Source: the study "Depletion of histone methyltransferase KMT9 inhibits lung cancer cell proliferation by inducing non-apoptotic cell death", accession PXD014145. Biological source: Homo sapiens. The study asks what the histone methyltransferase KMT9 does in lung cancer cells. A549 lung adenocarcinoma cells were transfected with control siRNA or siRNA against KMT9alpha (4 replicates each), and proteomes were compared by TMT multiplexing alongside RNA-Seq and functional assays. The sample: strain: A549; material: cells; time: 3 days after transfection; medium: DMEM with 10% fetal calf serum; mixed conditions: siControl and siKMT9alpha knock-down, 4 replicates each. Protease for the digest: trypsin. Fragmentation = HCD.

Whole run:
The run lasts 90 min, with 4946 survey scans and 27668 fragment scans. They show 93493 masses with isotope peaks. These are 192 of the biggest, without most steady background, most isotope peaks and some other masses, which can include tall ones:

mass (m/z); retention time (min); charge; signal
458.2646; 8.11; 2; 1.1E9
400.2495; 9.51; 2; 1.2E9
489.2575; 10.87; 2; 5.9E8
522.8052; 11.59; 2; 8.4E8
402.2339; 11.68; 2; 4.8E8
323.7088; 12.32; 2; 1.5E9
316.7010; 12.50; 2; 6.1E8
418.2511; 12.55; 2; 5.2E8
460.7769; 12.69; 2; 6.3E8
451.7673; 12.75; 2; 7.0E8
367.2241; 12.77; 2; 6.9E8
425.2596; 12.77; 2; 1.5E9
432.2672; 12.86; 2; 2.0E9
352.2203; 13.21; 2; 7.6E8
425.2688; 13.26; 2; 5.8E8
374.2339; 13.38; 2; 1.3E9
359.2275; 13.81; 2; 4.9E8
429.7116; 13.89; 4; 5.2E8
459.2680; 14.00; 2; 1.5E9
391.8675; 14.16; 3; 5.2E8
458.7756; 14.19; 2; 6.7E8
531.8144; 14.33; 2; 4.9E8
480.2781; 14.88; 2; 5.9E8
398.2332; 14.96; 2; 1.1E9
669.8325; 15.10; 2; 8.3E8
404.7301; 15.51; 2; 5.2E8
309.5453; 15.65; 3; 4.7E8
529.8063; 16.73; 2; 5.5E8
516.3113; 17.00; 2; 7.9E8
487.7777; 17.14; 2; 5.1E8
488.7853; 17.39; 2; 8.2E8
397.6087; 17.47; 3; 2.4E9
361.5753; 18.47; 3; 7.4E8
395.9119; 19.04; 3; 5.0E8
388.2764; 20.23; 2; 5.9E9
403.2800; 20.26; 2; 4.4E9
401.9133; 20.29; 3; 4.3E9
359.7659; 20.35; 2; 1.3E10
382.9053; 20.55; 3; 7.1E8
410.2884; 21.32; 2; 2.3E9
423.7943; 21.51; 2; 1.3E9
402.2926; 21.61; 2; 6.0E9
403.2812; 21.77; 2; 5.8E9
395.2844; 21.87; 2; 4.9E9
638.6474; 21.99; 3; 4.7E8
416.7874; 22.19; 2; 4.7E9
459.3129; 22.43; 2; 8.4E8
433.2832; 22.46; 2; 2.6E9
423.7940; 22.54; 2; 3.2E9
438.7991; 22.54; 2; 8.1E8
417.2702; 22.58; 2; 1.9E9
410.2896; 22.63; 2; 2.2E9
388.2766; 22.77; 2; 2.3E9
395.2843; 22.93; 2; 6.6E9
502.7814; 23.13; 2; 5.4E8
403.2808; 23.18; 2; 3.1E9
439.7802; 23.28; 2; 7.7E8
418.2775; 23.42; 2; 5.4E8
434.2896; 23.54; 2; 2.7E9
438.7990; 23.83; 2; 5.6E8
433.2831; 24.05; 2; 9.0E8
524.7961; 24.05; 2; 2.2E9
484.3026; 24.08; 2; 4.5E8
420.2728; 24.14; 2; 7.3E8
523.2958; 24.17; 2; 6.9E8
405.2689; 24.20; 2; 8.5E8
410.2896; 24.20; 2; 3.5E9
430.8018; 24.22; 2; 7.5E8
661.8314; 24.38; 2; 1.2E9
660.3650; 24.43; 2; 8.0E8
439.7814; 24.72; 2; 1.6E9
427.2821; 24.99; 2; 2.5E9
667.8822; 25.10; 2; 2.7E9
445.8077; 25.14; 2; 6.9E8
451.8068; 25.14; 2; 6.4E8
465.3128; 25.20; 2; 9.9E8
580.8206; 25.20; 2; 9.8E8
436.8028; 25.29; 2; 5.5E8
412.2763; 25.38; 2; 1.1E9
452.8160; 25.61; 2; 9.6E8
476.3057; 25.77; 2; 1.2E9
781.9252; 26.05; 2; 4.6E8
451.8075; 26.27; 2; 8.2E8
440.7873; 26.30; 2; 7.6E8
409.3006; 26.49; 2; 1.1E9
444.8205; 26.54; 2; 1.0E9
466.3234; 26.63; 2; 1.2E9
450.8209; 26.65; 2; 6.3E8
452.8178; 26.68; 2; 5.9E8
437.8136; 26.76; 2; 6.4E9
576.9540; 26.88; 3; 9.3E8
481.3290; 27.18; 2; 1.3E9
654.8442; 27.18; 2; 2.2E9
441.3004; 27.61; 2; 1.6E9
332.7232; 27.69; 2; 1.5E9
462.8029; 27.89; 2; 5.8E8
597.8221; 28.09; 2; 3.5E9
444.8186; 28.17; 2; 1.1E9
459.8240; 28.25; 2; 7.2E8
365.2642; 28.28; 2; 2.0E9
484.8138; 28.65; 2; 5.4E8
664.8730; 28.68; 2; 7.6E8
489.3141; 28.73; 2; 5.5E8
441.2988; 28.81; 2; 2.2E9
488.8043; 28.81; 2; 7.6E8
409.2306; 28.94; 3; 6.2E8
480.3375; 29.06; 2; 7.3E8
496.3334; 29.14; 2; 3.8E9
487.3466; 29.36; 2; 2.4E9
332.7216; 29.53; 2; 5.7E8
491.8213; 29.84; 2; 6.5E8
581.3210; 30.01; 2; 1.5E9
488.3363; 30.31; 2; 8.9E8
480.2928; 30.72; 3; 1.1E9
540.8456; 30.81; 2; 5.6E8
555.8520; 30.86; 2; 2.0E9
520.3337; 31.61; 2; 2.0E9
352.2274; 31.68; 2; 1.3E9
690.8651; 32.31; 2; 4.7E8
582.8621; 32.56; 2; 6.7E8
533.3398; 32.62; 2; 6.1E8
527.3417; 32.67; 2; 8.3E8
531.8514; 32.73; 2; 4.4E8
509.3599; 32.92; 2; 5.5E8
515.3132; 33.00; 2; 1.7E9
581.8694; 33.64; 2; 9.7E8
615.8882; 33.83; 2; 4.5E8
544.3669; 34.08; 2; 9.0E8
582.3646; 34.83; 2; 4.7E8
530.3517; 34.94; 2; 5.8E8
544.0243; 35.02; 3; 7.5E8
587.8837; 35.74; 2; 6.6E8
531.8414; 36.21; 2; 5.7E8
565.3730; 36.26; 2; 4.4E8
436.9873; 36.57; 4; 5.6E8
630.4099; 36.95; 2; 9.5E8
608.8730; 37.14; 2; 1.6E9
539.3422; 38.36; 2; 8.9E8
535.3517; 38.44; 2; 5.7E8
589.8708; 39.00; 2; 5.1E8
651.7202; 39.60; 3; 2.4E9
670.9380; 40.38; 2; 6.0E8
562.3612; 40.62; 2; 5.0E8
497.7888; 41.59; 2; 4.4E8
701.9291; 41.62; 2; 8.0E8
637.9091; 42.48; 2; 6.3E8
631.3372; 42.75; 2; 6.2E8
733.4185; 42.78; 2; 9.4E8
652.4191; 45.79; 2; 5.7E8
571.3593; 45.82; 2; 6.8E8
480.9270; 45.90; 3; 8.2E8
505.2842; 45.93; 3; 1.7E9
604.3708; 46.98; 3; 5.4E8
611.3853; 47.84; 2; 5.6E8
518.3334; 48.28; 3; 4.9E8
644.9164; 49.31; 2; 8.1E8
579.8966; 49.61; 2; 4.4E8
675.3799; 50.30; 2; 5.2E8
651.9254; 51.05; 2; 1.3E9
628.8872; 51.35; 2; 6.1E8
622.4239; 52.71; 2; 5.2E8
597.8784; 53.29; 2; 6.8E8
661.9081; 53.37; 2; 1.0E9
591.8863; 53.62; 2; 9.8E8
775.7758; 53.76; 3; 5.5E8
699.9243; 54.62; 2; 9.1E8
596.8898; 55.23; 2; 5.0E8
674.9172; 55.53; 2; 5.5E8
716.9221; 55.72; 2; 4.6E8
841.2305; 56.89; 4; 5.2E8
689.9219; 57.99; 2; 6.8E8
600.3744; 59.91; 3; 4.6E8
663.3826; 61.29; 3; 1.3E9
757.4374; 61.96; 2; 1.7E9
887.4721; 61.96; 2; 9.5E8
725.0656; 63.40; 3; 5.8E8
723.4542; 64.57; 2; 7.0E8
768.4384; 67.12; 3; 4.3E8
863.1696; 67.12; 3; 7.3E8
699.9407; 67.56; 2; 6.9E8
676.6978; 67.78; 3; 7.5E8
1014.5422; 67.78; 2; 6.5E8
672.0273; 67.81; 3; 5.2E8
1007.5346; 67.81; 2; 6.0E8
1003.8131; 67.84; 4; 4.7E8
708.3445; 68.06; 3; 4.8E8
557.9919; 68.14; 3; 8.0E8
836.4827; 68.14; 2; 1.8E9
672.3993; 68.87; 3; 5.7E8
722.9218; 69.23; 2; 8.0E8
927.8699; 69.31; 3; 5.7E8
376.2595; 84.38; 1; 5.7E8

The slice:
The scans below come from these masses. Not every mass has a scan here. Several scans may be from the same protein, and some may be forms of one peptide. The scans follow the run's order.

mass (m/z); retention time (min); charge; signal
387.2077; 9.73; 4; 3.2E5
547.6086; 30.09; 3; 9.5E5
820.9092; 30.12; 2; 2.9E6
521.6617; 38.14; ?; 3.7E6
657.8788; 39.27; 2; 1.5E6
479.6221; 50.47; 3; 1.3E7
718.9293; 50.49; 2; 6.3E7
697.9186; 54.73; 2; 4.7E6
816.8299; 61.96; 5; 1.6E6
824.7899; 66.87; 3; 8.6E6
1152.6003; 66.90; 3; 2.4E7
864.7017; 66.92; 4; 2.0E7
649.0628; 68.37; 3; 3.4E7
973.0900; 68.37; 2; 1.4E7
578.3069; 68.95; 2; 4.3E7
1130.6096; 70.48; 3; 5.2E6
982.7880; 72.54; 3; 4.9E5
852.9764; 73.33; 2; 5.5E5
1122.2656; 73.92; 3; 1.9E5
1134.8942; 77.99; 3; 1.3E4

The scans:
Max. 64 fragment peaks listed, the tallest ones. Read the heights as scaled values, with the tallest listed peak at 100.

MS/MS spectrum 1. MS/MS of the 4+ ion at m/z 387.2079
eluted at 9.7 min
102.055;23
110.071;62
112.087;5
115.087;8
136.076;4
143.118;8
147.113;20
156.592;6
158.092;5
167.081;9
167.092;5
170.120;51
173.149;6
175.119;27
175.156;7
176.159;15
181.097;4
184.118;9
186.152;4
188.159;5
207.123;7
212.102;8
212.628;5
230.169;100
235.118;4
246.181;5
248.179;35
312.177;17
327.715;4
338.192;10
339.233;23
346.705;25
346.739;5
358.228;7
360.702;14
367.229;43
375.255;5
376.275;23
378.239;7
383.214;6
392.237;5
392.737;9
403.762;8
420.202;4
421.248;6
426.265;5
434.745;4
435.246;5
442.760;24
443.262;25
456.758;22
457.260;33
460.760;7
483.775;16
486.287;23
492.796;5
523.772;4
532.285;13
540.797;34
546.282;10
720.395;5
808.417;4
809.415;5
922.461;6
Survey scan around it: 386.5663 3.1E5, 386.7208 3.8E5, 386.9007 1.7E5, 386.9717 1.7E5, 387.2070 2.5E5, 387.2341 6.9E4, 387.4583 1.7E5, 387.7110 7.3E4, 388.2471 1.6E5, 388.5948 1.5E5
Best hit: (tmt)-QQPHISNEAHR
How sure: 99%
Protein: Protein TANC1 (TANC1, Q9C0D5)
Annotated peaks: 102.055: imm. E; 110.071: imm. H; 112.087: imm. R-NH3; 156.592: y2++; 158.092: y1-NH3; 175.119: y1; 230.169: tag ion; 312.177: y2; 358.228: b1; 360.702: b4++; 383.214: y3; 460.760: b6++; 486.287: b2; 720.395: b4

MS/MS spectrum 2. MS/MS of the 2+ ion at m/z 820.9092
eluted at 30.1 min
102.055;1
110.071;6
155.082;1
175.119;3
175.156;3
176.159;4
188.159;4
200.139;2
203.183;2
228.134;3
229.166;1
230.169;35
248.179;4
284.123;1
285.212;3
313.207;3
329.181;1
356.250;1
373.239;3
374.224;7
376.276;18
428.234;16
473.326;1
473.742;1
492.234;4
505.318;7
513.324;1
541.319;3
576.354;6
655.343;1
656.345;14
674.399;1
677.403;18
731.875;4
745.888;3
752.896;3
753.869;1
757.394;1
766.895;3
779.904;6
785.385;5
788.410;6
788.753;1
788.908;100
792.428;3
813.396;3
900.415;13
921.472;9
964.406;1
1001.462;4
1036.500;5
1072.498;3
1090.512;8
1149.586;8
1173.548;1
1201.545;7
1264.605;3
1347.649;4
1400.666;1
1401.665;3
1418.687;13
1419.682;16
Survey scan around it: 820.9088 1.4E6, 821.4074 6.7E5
Best hit: (tmt)-M(ox)DLDEDTAEK(tmt)
How sure: 99%
Protein: 3-keto-steroid reductase/17-beta-hydroxysteroid dehydrogenase 7 (HSD17B7, P56937)
Annotated peaks: 102.055: imm. E; 230.169: tag ion; 376.276: y1; 428.234: b2-CH4SO; 492.234: b2; 505.318: y2; 541.319: b3-CH4SO; 576.354: y3; 656.345: b4-CH4SO; 677.403: y4; 785.385: b5-CH4SO; 788.908: parent-CH4SO++; 792.428: y5; 900.415: b6-CH4SO; 921.472: y6; 964.406: b6; 1001.462: b7-CH4SO; 1036.500: y7; 1072.498: b8-CH4SO; 1149.586: y8; 1201.545: b9-CH4SO; 1264.605: y9

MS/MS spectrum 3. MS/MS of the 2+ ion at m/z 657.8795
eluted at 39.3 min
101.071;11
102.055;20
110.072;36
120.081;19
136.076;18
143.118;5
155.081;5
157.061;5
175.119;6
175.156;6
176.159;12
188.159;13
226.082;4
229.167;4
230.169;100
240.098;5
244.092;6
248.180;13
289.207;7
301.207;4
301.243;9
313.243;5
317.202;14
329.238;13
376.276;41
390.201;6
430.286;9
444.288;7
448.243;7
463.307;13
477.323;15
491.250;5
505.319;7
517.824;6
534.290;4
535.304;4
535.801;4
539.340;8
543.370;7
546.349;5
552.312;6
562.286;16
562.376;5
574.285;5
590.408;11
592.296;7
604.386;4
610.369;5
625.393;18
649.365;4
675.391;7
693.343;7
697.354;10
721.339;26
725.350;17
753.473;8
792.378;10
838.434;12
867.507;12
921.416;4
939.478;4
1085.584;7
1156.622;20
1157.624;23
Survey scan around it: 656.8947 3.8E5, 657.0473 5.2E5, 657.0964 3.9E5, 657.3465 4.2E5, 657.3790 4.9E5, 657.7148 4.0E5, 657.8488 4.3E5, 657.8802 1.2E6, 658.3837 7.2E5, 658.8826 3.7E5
Best hit: (tmt)-M(ox)NAYLTK(tmt)
How sure: 98%
Protein: Isoform 4 of Disks large homolog 2 (DLG2, Q15700-4)
Annotated peaks: 136.076: imm. Y; 230.169: tag ion; 376.276: y1; 477.323: y2; 491.250: b2; 534.290: a3; 562.286: b3; 590.408: y3; 649.365: parent-NH3++; 697.354: a4; 725.350: b4; 753.473: y4; 838.434: b5; 939.478: b6

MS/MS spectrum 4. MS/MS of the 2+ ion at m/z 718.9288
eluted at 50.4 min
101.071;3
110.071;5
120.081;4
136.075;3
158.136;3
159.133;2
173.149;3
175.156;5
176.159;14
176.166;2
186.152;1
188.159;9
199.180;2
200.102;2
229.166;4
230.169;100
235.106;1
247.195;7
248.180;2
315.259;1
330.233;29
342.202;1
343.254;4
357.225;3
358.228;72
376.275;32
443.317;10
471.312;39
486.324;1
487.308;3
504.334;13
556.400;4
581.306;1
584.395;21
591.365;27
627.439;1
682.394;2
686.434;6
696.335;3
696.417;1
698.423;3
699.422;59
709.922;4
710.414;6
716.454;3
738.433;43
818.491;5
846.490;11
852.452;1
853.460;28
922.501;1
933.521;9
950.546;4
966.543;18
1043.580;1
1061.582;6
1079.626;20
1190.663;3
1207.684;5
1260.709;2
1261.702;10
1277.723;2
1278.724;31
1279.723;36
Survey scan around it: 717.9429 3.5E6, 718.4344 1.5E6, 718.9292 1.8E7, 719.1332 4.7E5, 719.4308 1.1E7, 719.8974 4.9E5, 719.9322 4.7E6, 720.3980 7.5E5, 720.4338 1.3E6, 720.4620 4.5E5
Best hit: (tmt)-QLLDFSQK(tmt)
How sure: 99%
Protein: Exportin-1 (XPO1, O14980)
Annotated peaks: 101.071: imm. Q; 120.081: imm. F; 230.169: tag ion; 235.106: FS internal; 330.233: a1; 342.202: LLD internal; 358.228: b1; 376.275: y1; 443.317: a2; 471.312: b2; 486.324: y2-H2O; 487.308: y2-NH3; 504.334: y2; 556.400: a3; 584.395: b3; 591.365: y3; 682.394: b4-NH3; 699.422: b4; 709.922: parent-H2O++; 710.414: parent-NH3++; 738.433: y4; 818.491: a5; 846.490: b5; 853.460: y5; 933.521: b6; 966.543: y6; 1061.582: b7; 1079.626: y7

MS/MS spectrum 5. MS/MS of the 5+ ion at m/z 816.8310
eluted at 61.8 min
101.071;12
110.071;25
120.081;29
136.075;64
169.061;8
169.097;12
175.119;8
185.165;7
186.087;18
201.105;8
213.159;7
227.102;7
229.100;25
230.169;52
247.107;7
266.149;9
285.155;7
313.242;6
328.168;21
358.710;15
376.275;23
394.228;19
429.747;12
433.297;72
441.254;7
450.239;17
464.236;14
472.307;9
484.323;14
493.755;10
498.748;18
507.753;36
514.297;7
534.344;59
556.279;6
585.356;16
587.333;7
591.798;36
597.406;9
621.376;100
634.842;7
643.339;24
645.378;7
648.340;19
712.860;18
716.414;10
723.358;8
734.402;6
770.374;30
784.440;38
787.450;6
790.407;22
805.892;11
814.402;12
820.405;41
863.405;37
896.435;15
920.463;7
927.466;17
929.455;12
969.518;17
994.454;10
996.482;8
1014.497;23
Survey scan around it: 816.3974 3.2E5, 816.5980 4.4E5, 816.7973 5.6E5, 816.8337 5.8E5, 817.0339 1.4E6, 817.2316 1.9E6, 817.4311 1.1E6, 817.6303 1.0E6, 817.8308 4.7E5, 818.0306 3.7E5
Best hit: (tmt)-FHEFHSPALEDADFDNK(tmt)PMVLLVGQYSTGK(tmt)
How sure: 99%
Protein: EH domain-containing protein 1 (EHD1, Q9H4M9) (or a close relative)
Annotated peaks: 101.071: imm. Q; 110.071: imm. H; 120.081: imm. F; 136.075: imm. Y; 169.097: PA internal; 185.165: VL-CO internal; 186.087: GQ internal; 201.105: PM-CO internal; 213.159: VL internal; 229.100: PM internal; 230.169: tag ion; 285.155: VGQ internal; 328.168: PMV internal; 376.275: y1; 433.297: y2; 441.254: PMVL internal; 464.236: b5++; 472.307: NK(tmt) internal; 498.748: b6-H2O++; 507.753: b6++; 514.297: b2; 534.344: y3; 556.279: b7++; 587.333: DNK(tmt) internal; 591.798: b8++; 621.376: y4; 643.339: b3; 648.340: b9++; 712.860: b10++; 734.402: FDNK(tmt) internal; 770.374: b11++; 784.440: y5; 790.407: b4; 805.892: b12++; 820.405: b17+++; 863.405: b13++; 896.435: b19+++; 927.466: b5; 929.455: b20+++; 969.518: y7; 994.454: b15++; 996.482: b6-H2O; 1014.497: b6

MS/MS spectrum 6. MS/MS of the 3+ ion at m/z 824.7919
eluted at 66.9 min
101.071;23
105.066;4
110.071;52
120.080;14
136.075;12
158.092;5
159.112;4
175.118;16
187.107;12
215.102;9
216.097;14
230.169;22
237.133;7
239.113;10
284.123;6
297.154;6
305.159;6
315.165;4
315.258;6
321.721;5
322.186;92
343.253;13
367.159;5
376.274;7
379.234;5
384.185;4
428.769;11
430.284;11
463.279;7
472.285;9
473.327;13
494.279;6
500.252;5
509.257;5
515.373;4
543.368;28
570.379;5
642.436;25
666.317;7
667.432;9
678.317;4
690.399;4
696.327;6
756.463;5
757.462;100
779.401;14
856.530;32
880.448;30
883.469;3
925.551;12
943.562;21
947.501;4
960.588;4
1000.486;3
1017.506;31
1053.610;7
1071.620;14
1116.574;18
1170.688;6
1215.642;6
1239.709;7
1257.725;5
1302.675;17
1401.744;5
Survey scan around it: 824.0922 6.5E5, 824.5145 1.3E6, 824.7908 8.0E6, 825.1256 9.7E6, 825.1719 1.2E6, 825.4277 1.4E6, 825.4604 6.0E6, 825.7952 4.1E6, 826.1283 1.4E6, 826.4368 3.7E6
Best hit: (tmt)-LSLVDVSQVSVVHTLQTDFR
How sure: 99%
Protein: SPRY domain-containing protein 4 (SPRYD4, Q8WW59)
Annotated peaks: 101.071: imm. Q; 110.071: imm. H; 120.080: imm. F; 158.092: y1-NH3; 159.112: VS-CO internal; 175.118: y1; 187.107: VS internal; 215.102: VD internal; 216.097: SQ internal; 230.169: tag ion; 237.133: VH internal; 239.113: HT internal; 297.154: VSQ-H2O internal; 305.159: y2-NH3; 315.165: VSQ internal; 315.258: a1; 322.186: y2; 343.253: b1; 430.284: b2; 500.252: y8-H2O++; 509.257: y8++; 515.373: a3; 543.368: b3; 642.436: b4; 666.317: y5; 757.462: b5; 779.401: y6; 856.530: b6; 880.448: y7; 925.551: b7-H2O; 943.562: b7; 1000.486: y8-NH3; 1017.506: y8; 1053.610: b8-H2O; 1071.620: b8; 1116.574: y9; 1170.688: b9; 1215.642: y10; 1239.709: b10-H2O; 1257.725: b10; 1302.675: y11; 1401.744: y12

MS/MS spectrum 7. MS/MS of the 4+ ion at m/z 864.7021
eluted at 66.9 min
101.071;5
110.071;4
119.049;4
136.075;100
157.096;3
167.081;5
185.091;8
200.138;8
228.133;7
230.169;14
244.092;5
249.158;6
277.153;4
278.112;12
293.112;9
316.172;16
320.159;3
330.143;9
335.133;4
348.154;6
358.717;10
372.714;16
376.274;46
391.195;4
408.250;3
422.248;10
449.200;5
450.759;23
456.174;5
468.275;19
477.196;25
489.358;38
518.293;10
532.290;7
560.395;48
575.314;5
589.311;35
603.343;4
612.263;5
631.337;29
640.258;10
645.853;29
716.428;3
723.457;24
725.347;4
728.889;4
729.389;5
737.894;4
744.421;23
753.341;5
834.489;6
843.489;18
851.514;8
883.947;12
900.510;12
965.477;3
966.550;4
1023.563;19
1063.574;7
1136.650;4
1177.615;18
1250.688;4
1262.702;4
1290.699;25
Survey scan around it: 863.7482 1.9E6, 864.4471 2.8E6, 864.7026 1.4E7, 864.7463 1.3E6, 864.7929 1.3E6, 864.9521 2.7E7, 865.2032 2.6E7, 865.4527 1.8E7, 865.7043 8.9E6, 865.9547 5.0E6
Best hit: (tmt)-THYIVGYNLPSYEYLYNLGDQYALK(tmt)
How sure: 99%
Protein: Dolichyl-diphosphooligosaccharide--protein glycosyltransferase subunit 1 (RPN1, P04843)
Annotated peaks: 101.071: imm. Q; 110.071: imm. H; 136.075: imm. Y; 157.096: VG internal; 167.081: PS-H2O internal; 185.091: PS internal; 200.138: NL-CO internal; 228.133: NL internal; 230.169: tag ion; 244.092: DQ internal; 249.158: YI-CO internal; 277.153: YI internal; 278.112: YN internal; 293.112: YE internal; 316.172: b3++; 320.159: VGY internal; 330.143: PSY-H2O internal; 335.133: GYN internal; 348.154: PSY internal; 372.714: b4++; 376.274: y1; 391.195: YNL internal; 422.248: b5++; 450.759: b6++; 456.174: YEY internal; 468.275: b2; 477.196: PSYE internal; 489.358: y2; 532.290: b7++; 560.395: y3; 589.311: b8++; 603.343: a3; 631.337: b3; 640.258: PSYEY internal; 645.853: b9++; 716.428: a4; 723.457: y4; 728.889: b11-H2O++; 729.389: b11-NH3++; 737.894: b11++; 744.421: b4; 753.341: PSYEYL internal; 834.489: y5-NH3; 843.489: b5; 851.514: y5; 883.947: b13++; 900.510: b6; 965.477: b14++; 966.550: y6; 1023.563: y7; 1063.574: b7; 1136.650: y8; 1177.615: b8; 1250.688: y9; 1262.702: a9; 1290.699: b9

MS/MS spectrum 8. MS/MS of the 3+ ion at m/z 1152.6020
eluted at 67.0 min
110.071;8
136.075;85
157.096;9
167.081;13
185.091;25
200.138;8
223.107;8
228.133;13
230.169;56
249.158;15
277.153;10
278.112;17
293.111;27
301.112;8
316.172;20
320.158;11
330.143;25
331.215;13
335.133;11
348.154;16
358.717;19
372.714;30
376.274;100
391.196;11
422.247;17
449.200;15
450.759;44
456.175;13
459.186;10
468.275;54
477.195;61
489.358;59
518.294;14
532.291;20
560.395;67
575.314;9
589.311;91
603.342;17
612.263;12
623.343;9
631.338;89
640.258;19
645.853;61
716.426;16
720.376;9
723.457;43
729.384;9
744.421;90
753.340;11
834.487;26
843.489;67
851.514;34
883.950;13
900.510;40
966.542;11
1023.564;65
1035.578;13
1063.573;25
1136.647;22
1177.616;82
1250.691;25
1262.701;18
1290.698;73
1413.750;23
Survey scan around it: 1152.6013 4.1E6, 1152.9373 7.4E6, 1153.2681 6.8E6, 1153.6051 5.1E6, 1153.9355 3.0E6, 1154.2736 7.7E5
Same neutral mass as scan 7, at another charge and at about the same time. Recurring here: scan 7's y2, y3, y4, y5, y6, y7, y8 and y9.
Best hit: (tmt)-THYIVGYNLPSYEYLYNLGDQYALK(tmt)
How sure: 99%
Protein: Dolichyl-diphosphooligosaccharide--protein glycosyltransferase subunit 1 (RPN1, P04843)
Annotated peaks: 110.071: imm. H; 136.075: imm. Y; 157.096: VG internal; 167.081: PS-H2O internal; 185.091: PS internal; 200.138: NL-CO internal; 228.133: NL internal; 230.169: tag ion; 249.158: YI-CO internal; 277.153: YI internal; 278.112: YN internal; 293.111: YE internal; 301.112: GDQ internal; 316.172: b3++; 320.158: VGY internal; 330.143: PSY-H2O internal; 331.215: b1; 335.133: GYN internal; 348.154: PSY internal; 372.714: b4++; 376.274: y1; 391.196: YNL internal; 422.247: b5++; 450.759: b6++; 456.175: YEY internal; 468.275: b2; 477.195: PSYE internal; 489.358: y2; 532.291: b7++; 560.395: y3; 589.311: b8++; 603.342: a3; 631.338: b3; 640.258: PSYEY internal; 645.853: b9++; 716.426: a4; 723.457: y4; 729.384: b11-NH3++; 744.421: b4; 753.340: PSYEYL internal; 834.487: y5-NH3; 843.489: b5; 851.514: y5; 883.950: b13++; 900.510: b6; 966.542: y6; 1023.564: y7; 1035.578: a7; 1063.573: b7; 1136.647: y8; 1177.616: b8; 1250.691: y9; 1262.701: a9; 1290.698: b9; 1413.750: y10

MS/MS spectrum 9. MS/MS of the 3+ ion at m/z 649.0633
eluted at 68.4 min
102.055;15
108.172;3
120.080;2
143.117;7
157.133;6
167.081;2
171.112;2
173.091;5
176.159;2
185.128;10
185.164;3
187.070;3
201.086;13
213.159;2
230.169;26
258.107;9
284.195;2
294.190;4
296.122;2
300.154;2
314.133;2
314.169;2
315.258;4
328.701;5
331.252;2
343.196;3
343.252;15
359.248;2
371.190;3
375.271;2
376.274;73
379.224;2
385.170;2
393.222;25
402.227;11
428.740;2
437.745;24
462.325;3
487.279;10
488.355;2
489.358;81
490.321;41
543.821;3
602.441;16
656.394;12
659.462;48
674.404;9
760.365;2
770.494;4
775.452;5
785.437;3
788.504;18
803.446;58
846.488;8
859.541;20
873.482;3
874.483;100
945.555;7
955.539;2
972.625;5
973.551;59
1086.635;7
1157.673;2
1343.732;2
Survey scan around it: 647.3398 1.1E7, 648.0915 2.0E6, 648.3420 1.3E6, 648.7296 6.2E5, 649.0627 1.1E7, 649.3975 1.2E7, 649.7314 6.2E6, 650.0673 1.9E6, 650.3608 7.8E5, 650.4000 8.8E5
Best hit: (tmt)-LFPSEAVIAEGILK(tmt)
How sure: 99%
Protein: Amphoterin-induced protein 2 (AMIGO2, Q86SJ2)
Annotated peaks: 102.055: imm. E; 120.080: imm. F; 143.117: AV-CO internal; 157.133: IA-CO internal; 171.112: AV internal; 173.091: EA-CO internal; 185.128: IA internal; 185.164: VI-CO internal; 187.070: EG internal; 201.086: EA internal; 213.159: VI internal; 230.169: tag ion; 258.107: AEG internal; 284.195: AVI internal; 296.122: PSE-H2O internal; 300.154: EAV internal; 314.133: PSE internal; 314.169: IAE internal; 315.258: a1; 343.252: b1; 359.248: y1-NH3; 371.190: IAEG internal; 376.274: y1; 385.170: PSEA internal; 462.325: a2; 489.358: y2; 490.321: b2; 602.441: y3; 656.394: b4-H2O; 659.462: y4; 674.404: b4; 770.494: y5-H2O; 775.452: a5; 785.437: b5-H2O; 788.504: y5; 803.446: b5; 846.488: a6; 859.541: y6; 874.483: b6; 945.555: a7; 955.539: b7-H2O; 972.625: y7; 973.551: b7; 1086.635: b8; 1157.673: b9; 1343.732: b11

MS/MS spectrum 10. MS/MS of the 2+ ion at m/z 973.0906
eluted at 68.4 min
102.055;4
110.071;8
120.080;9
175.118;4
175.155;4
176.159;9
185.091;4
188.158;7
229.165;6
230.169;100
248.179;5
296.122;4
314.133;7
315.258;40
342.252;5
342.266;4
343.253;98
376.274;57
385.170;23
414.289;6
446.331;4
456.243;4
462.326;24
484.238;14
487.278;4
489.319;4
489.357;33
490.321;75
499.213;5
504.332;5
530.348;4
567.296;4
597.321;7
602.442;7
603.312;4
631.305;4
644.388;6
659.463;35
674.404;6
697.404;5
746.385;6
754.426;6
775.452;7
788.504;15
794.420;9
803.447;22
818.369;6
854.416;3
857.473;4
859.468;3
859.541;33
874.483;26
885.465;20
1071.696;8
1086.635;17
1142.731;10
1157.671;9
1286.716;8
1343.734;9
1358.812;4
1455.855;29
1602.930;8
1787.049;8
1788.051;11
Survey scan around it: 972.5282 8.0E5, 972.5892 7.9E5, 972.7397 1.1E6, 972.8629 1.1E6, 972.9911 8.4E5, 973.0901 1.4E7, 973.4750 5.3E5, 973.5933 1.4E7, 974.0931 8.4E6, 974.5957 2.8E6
The same neutral mass as scan 9, in a different charge state and at about the same time. The peaks in common include that scan's b9, b11, y1, y2, y3, y4, y5 and y6.
Best hit: (tmt)-LFPSEAVIAEGILK(tmt)
How sure: 99%
Protein: Amphoterin-induced protein 2 (AMIGO2, Q86SJ2)
Annotated peaks: 102.055: imm. E; 120.080: imm. F; 185.091: PS internal; 230.169: tag ion; 296.122: PSE-H2O internal; 314.133: PSE internal; 315.258: a1; 343.253: b1; 376.274: y1; 385.170: PSEA internal; 462.326: a2; 484.238: PSEAV internal; 489.357: y2; 490.321: b2; 597.321: PSEAVI internal; 602.442: y3; 659.463: y4; 674.404: b4; 775.452: a5; 788.504: y5; 803.447: b5; 859.541: y6; 874.483: b6; 1071.696: y8; 1086.635: b8; 1142.731: y9; 1157.671: b9; 1286.716: b10; 1343.734: b11; 1358.812: y11; 1455.855: y12; 1602.930: y13

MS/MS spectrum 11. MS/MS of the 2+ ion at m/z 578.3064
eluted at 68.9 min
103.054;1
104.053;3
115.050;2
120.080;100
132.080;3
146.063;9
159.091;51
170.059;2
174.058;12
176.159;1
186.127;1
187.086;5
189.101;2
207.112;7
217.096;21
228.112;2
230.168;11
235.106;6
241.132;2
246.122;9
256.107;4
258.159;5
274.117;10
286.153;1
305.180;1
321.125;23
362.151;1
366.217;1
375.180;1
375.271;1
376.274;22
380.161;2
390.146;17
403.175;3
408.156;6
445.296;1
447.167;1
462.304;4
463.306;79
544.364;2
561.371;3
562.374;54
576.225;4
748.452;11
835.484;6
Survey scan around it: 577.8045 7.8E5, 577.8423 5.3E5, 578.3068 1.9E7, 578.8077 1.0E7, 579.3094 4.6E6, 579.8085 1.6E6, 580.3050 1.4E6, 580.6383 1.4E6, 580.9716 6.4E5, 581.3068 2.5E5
Best hit: (ac)-MFSWVSK(tmt)
How sure: 99%
Protein: EH domain-containing protein 1 (EHD1, Q9H4M9)
Annotated peaks: 104.053: imm. M; 120.080: imm. F; 146.063: a1; 159.091: imm. W; 174.058: b1; 207.112: FS-CO internal; 217.096: FS-H2O internal; 230.168: tag ion; 235.106: FS internal; 246.122: SW-CO internal; 256.107: SW-H2O internal; 258.159: WV-CO internal; 274.117: SW internal; 286.153: WV internal; 321.125: b2; 366.217: y4-NH3++; 376.274: y1; 380.161: a3; 390.146: b3-H2O; 408.156: b3; 445.296: y2-H2O; 463.306: y2; 544.364: y3-H2O; 562.374: y3; 576.225: b4-H2O; 748.452: y4; 835.484: y5

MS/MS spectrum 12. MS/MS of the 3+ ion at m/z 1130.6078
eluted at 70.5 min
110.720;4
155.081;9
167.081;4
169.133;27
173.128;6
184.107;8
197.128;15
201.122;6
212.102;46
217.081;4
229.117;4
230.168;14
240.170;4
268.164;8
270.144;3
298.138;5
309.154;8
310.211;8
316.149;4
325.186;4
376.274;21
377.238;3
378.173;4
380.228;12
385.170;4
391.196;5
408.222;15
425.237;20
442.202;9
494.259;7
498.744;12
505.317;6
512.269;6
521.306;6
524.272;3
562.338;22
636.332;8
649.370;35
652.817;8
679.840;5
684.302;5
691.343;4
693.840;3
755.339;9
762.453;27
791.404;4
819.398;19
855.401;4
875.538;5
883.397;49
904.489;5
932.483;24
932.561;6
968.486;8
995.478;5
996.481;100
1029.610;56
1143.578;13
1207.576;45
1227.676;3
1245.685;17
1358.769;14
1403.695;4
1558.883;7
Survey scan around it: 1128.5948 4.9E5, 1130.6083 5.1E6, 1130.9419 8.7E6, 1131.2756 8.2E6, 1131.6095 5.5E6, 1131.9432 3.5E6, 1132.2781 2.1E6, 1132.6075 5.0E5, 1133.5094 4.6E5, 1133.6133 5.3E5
Best hit: (tmt)-FM(ox)C(cam)AQLPNPVLDSISIIDTPGILSGEK(tmt)
How sure: 99%
Protein: EH domain-containing protein 1 (EHD1, Q9H4M9)
Annotated peaks: 155.081: PG internal; 169.133: PV-CO internal; 173.128: SI-CO internal; 184.107: PN-CO internal; 197.128: PV internal; 201.122: SI internal; 212.102: PN internal; 217.081: DT internal; 229.117: LD internal; 230.168: tag ion; 268.164: PGI internal; 298.138: LDS-H2O internal; 309.154: PNP internal; 310.211: PVL internal; 316.149: LDS internal; 325.186: y4++; 376.274: y1; 377.238: b1; 408.222: PNPV internal; 425.237: PVLD internal; 505.317: y2; 512.269: PVLDS internal; 521.306: PNPVL internal; 524.272: b2; 562.338: y3; 636.332: PNPVLD internal; 649.370: y4; 684.302: b3; 691.343: b4-CH4SO; 755.339: b4; 762.453: y5; 819.398: b5-CH4SO; 855.401: a5; 875.538: y6; 883.397: b5; 932.483: b6-CH4SO; 932.561: y7; 968.486: a6; 996.481: b6; 1029.610: y8; 1143.578: b8-CH4SO; 1207.576: b8; 1227.676: y10-H2O; 1245.685: y10; 1358.769: y11; 1403.695: b10; 1558.883: y13

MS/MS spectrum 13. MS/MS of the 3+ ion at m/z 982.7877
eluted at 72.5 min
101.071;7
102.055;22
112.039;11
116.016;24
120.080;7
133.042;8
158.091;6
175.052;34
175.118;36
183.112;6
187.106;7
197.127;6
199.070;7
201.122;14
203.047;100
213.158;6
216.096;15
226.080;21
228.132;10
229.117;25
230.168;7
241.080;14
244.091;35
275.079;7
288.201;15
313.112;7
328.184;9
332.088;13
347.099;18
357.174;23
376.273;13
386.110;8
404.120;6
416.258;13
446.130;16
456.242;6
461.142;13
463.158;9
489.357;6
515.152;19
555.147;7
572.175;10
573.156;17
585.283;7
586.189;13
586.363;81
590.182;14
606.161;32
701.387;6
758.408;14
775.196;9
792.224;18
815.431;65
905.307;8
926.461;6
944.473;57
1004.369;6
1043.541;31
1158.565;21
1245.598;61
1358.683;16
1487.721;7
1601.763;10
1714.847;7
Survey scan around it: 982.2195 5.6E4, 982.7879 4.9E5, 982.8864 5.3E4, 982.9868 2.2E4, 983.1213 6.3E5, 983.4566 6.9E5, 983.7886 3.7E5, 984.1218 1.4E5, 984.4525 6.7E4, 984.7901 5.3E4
Best hit: (ac)-C(cam)ENC(cam)ADLVEVLNEISDVEGGDGLQLR
How sure: 99%
Protein: Ubiquitin carboxyl-terminal hydrolase 34 (USP34, Q70CQ2)
Annotated peaks: 101.071: imm. Q; 102.055: imm. E; 133.042: imm. C(cam); 158.091: y1-NH3; 175.052: a1; 175.118: y1; 183.112: IS-H2O internal; 201.122: IS internal; 203.047: b1; 213.158: LV internal; 216.096: EN-CO internal; 226.080: EN-H2O internal; 228.132: LN internal; 229.117: DL internal; 244.091: EN internal; 275.079: NC(cam) internal; 288.201: y2; 328.184: DLV internal; 332.088: b2; 347.099: C(cam)AD internal; 357.174: LNE internal; 386.110: ENC(cam)-H2O internal; 404.120: ENC(cam) internal; 416.258: y3; 446.130: b3; 456.242: EVLN internal; 461.142: NC(cam)AD internal; 586.363: y5; 606.161: b4; 701.387: y6; 758.408: y7; 775.196: b6-NH3; 792.224: b6; 815.431: y8; 905.307: b7; 926.461: y9-H2O; 944.473: y9; 1004.369: b8; 1043.541: y10; 1158.565: y11; 1245.598: y12; 1358.683: y13; 1487.721: y14; 1601.763: y15; 1714.847: y16

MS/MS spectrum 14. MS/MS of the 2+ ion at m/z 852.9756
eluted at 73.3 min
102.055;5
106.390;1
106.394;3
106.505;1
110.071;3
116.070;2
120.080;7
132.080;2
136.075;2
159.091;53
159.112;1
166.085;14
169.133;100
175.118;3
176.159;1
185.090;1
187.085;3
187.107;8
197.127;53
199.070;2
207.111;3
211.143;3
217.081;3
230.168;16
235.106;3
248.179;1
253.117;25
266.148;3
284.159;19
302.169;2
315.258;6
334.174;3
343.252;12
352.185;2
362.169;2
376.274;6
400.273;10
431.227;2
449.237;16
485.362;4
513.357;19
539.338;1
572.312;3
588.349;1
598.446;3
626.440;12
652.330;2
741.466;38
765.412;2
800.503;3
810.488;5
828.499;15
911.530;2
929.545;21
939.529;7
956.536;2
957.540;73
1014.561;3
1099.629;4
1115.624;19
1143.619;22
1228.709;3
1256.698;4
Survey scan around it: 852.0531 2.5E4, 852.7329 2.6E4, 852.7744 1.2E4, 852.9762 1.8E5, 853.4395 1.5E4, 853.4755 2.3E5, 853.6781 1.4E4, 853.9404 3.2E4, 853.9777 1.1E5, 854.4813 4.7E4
Best hit: (tmt)-IGLLDSEWIPVSF
How sure: 99%
Protein: Amphoterin-induced protein 2 (AMIGO2, Q86SJ2)
Annotated peaks: 102.055: imm. E; 120.080: imm. F; 159.091: imm. W; 159.112: VS-CO internal; 166.085: y1; 169.133: PV-CO internal; 187.107: VS internal; 197.127: PV internal; 199.070: SE-H2O internal; 211.143: IP internal; 217.081: SE internal; 230.168: tag ion; 235.106: y2-H2O; 253.117: y2; 266.148: PVS-H2O internal; 284.159: PVS internal; 315.258: a1; 334.174: y3-H2O; 343.252: b1; 352.185: y3; 400.273: b2; 431.227: y4-H2O; 449.237: y4; 485.362: a3; 513.357: b3; 598.446: a4; 626.440: b4; 741.466: b5; 800.503: a6; 810.488: b6-H2O; 828.499: b6; 929.545: a7; 939.529: b7-H2O; 957.540: b7; 1115.624: a8; 1143.619: b8; 1228.709: a9; 1256.698: b9

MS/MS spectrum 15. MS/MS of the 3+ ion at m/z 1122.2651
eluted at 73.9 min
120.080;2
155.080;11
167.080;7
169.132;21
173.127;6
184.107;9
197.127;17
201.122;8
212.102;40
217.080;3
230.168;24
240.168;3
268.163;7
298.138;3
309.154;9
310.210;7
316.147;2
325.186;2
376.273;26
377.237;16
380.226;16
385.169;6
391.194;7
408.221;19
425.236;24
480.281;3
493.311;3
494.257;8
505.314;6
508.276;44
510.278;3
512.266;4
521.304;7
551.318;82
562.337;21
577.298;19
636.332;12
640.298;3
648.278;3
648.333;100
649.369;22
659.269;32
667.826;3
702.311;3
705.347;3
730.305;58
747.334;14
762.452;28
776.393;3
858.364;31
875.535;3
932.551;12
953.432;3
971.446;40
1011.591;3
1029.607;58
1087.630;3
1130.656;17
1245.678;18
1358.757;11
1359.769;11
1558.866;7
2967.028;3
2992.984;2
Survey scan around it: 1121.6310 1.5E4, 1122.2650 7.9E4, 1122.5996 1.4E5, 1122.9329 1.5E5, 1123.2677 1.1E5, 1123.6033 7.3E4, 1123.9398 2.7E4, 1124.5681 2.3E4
Against scan 12, this peptide measures about 25.03 Da lighter. Shared peaks include scan 12's y4++, y5, y6, y7, y8, y10, y11 and y13. Shifted by that mass: that scan's b3 to 659.269, b4 to 730.305, b5 to 858.364, b6 to 971.446.
Best hit: (tmt)-FMC(triox)AQLPNPVLDSISIIDTPGILSGEK(tmt)
How sure: 90%
Protein: EH domain-containing protein 1 (EHD1, Q9H4M9)
Annotated peaks: 120.080: imm. F; 155.080: PG internal; 169.132: PV-CO internal; 173.127: SI-CO internal; 184.107: PN-CO internal; 197.127: PV internal; 201.122: SI internal; 212.102: PN internal; 217.080: DT internal; 230.168: tag ion; 268.163: PGI internal; 298.138: LDS-H2O internal; 309.154: PNP internal; 310.210: PVL internal; 316.147: LDS internal; 325.186: y4++; 376.273: y1; 377.237: b1; 408.221: PNPV internal; 425.236: PVLD internal; 480.281: a2; 505.314: y2; 508.276: b2; 512.266: PVLDS internal; 521.304: PNPVL internal; 562.337: y3; 636.332: PNPVLD internal; 649.369: y4; 659.269: b3; 702.311: a4; 730.305: b4; 762.452: y5; 858.364: b5; 875.535: y6; 932.551: y7; 953.432: b6-H2O; 971.446: b6; 1011.591: y8-H2O; 1029.607: y8; 1130.656: y9; 1245.678: y10; 1358.757: y11; 1359.769: y11 iso1; 1558.866: y13

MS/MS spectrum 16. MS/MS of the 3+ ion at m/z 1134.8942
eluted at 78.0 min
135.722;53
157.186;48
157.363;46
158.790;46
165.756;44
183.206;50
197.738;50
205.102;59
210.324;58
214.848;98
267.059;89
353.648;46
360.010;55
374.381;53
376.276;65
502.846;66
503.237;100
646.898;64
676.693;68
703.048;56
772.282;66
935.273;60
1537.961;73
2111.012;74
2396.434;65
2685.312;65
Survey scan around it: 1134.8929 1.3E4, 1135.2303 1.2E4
Best hit: no confident match

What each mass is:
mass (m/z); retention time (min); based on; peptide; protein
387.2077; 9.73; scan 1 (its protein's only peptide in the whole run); (tmt)-QQPHISNEAHR; TANC1 (rests on one peptide)
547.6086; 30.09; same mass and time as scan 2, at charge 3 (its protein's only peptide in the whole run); (tmt)-M(ox)DLDEDTAEK(tmt); HSD17B7 (rests on one peptide)
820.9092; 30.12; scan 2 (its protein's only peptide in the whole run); (tmt)-M(ox)DLDEDTAEK(tmt); HSD17B7 (rests on one peptide)
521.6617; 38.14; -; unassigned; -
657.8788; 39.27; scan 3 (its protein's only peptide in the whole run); (tmt)-M(ox)NAYLTK(tmt); DLG2 (rests on one peptide)
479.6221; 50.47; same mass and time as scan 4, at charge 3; (tmt)-QLLDFSQK(tmt); XPO1
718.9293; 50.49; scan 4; (tmt)-QLLDFSQK(tmt); XPO1
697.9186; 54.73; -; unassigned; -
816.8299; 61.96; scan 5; (tmt)-FHEFHSPALEDADFDNK(tmt)PMVLLVGQYSTGK(tmt); EHD1 (or a close relative)
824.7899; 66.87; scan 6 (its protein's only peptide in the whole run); (tmt)-LSLVDVSQVSVVHTLQTDFR; SPRYD4 (rests on one peptide)
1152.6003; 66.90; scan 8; (tmt)-THYIVGYNLPSYEYLYNLGDQYALK(tmt); RPN1
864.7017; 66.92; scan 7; (tmt)-THYIVGYNLPSYEYLYNLGDQYALK(tmt); RPN1
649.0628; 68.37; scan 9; (tmt)-LFPSEAVIAEGILK(tmt); AMIGO2
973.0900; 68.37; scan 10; (tmt)-LFPSEAVIAEGILK(tmt); AMIGO2
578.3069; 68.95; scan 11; (ac)-MFSWVSK(tmt); EHD1
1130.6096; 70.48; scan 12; (tmt)-FM(ox)C(cam)AQLPNPVLDSISIIDTPGILSGEK(tmt); EHD1
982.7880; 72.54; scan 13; (ac)-C(cam)ENC(cam)ADLVEVLNEISDVEGGDGLQLR; USP34
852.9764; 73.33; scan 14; (tmt)-IGLLDSEWIPVSF; AMIGO2
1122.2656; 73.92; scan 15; (tmt)-FMC(triox)AQLPNPVLDSISIIDTPGILSGEK(tmt); EHD1
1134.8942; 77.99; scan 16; unassigned; -

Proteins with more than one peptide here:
- Scans 5, 11, 12 and 15: 3 peptides of EH domain-containing protein 1 (EHD1, Q9H4M9). These scans cover residues 1-7, 42-71 and 136-162 of its 534 residues. 1 of the peptides could also come from a close relative.
- Scans 9, 10 and 14: 2 peptides of Amphoterin-induced protein 2 (AMIGO2, Q86SJ2). These scans cover residues 80-92 and 485-498 of its 522 residues.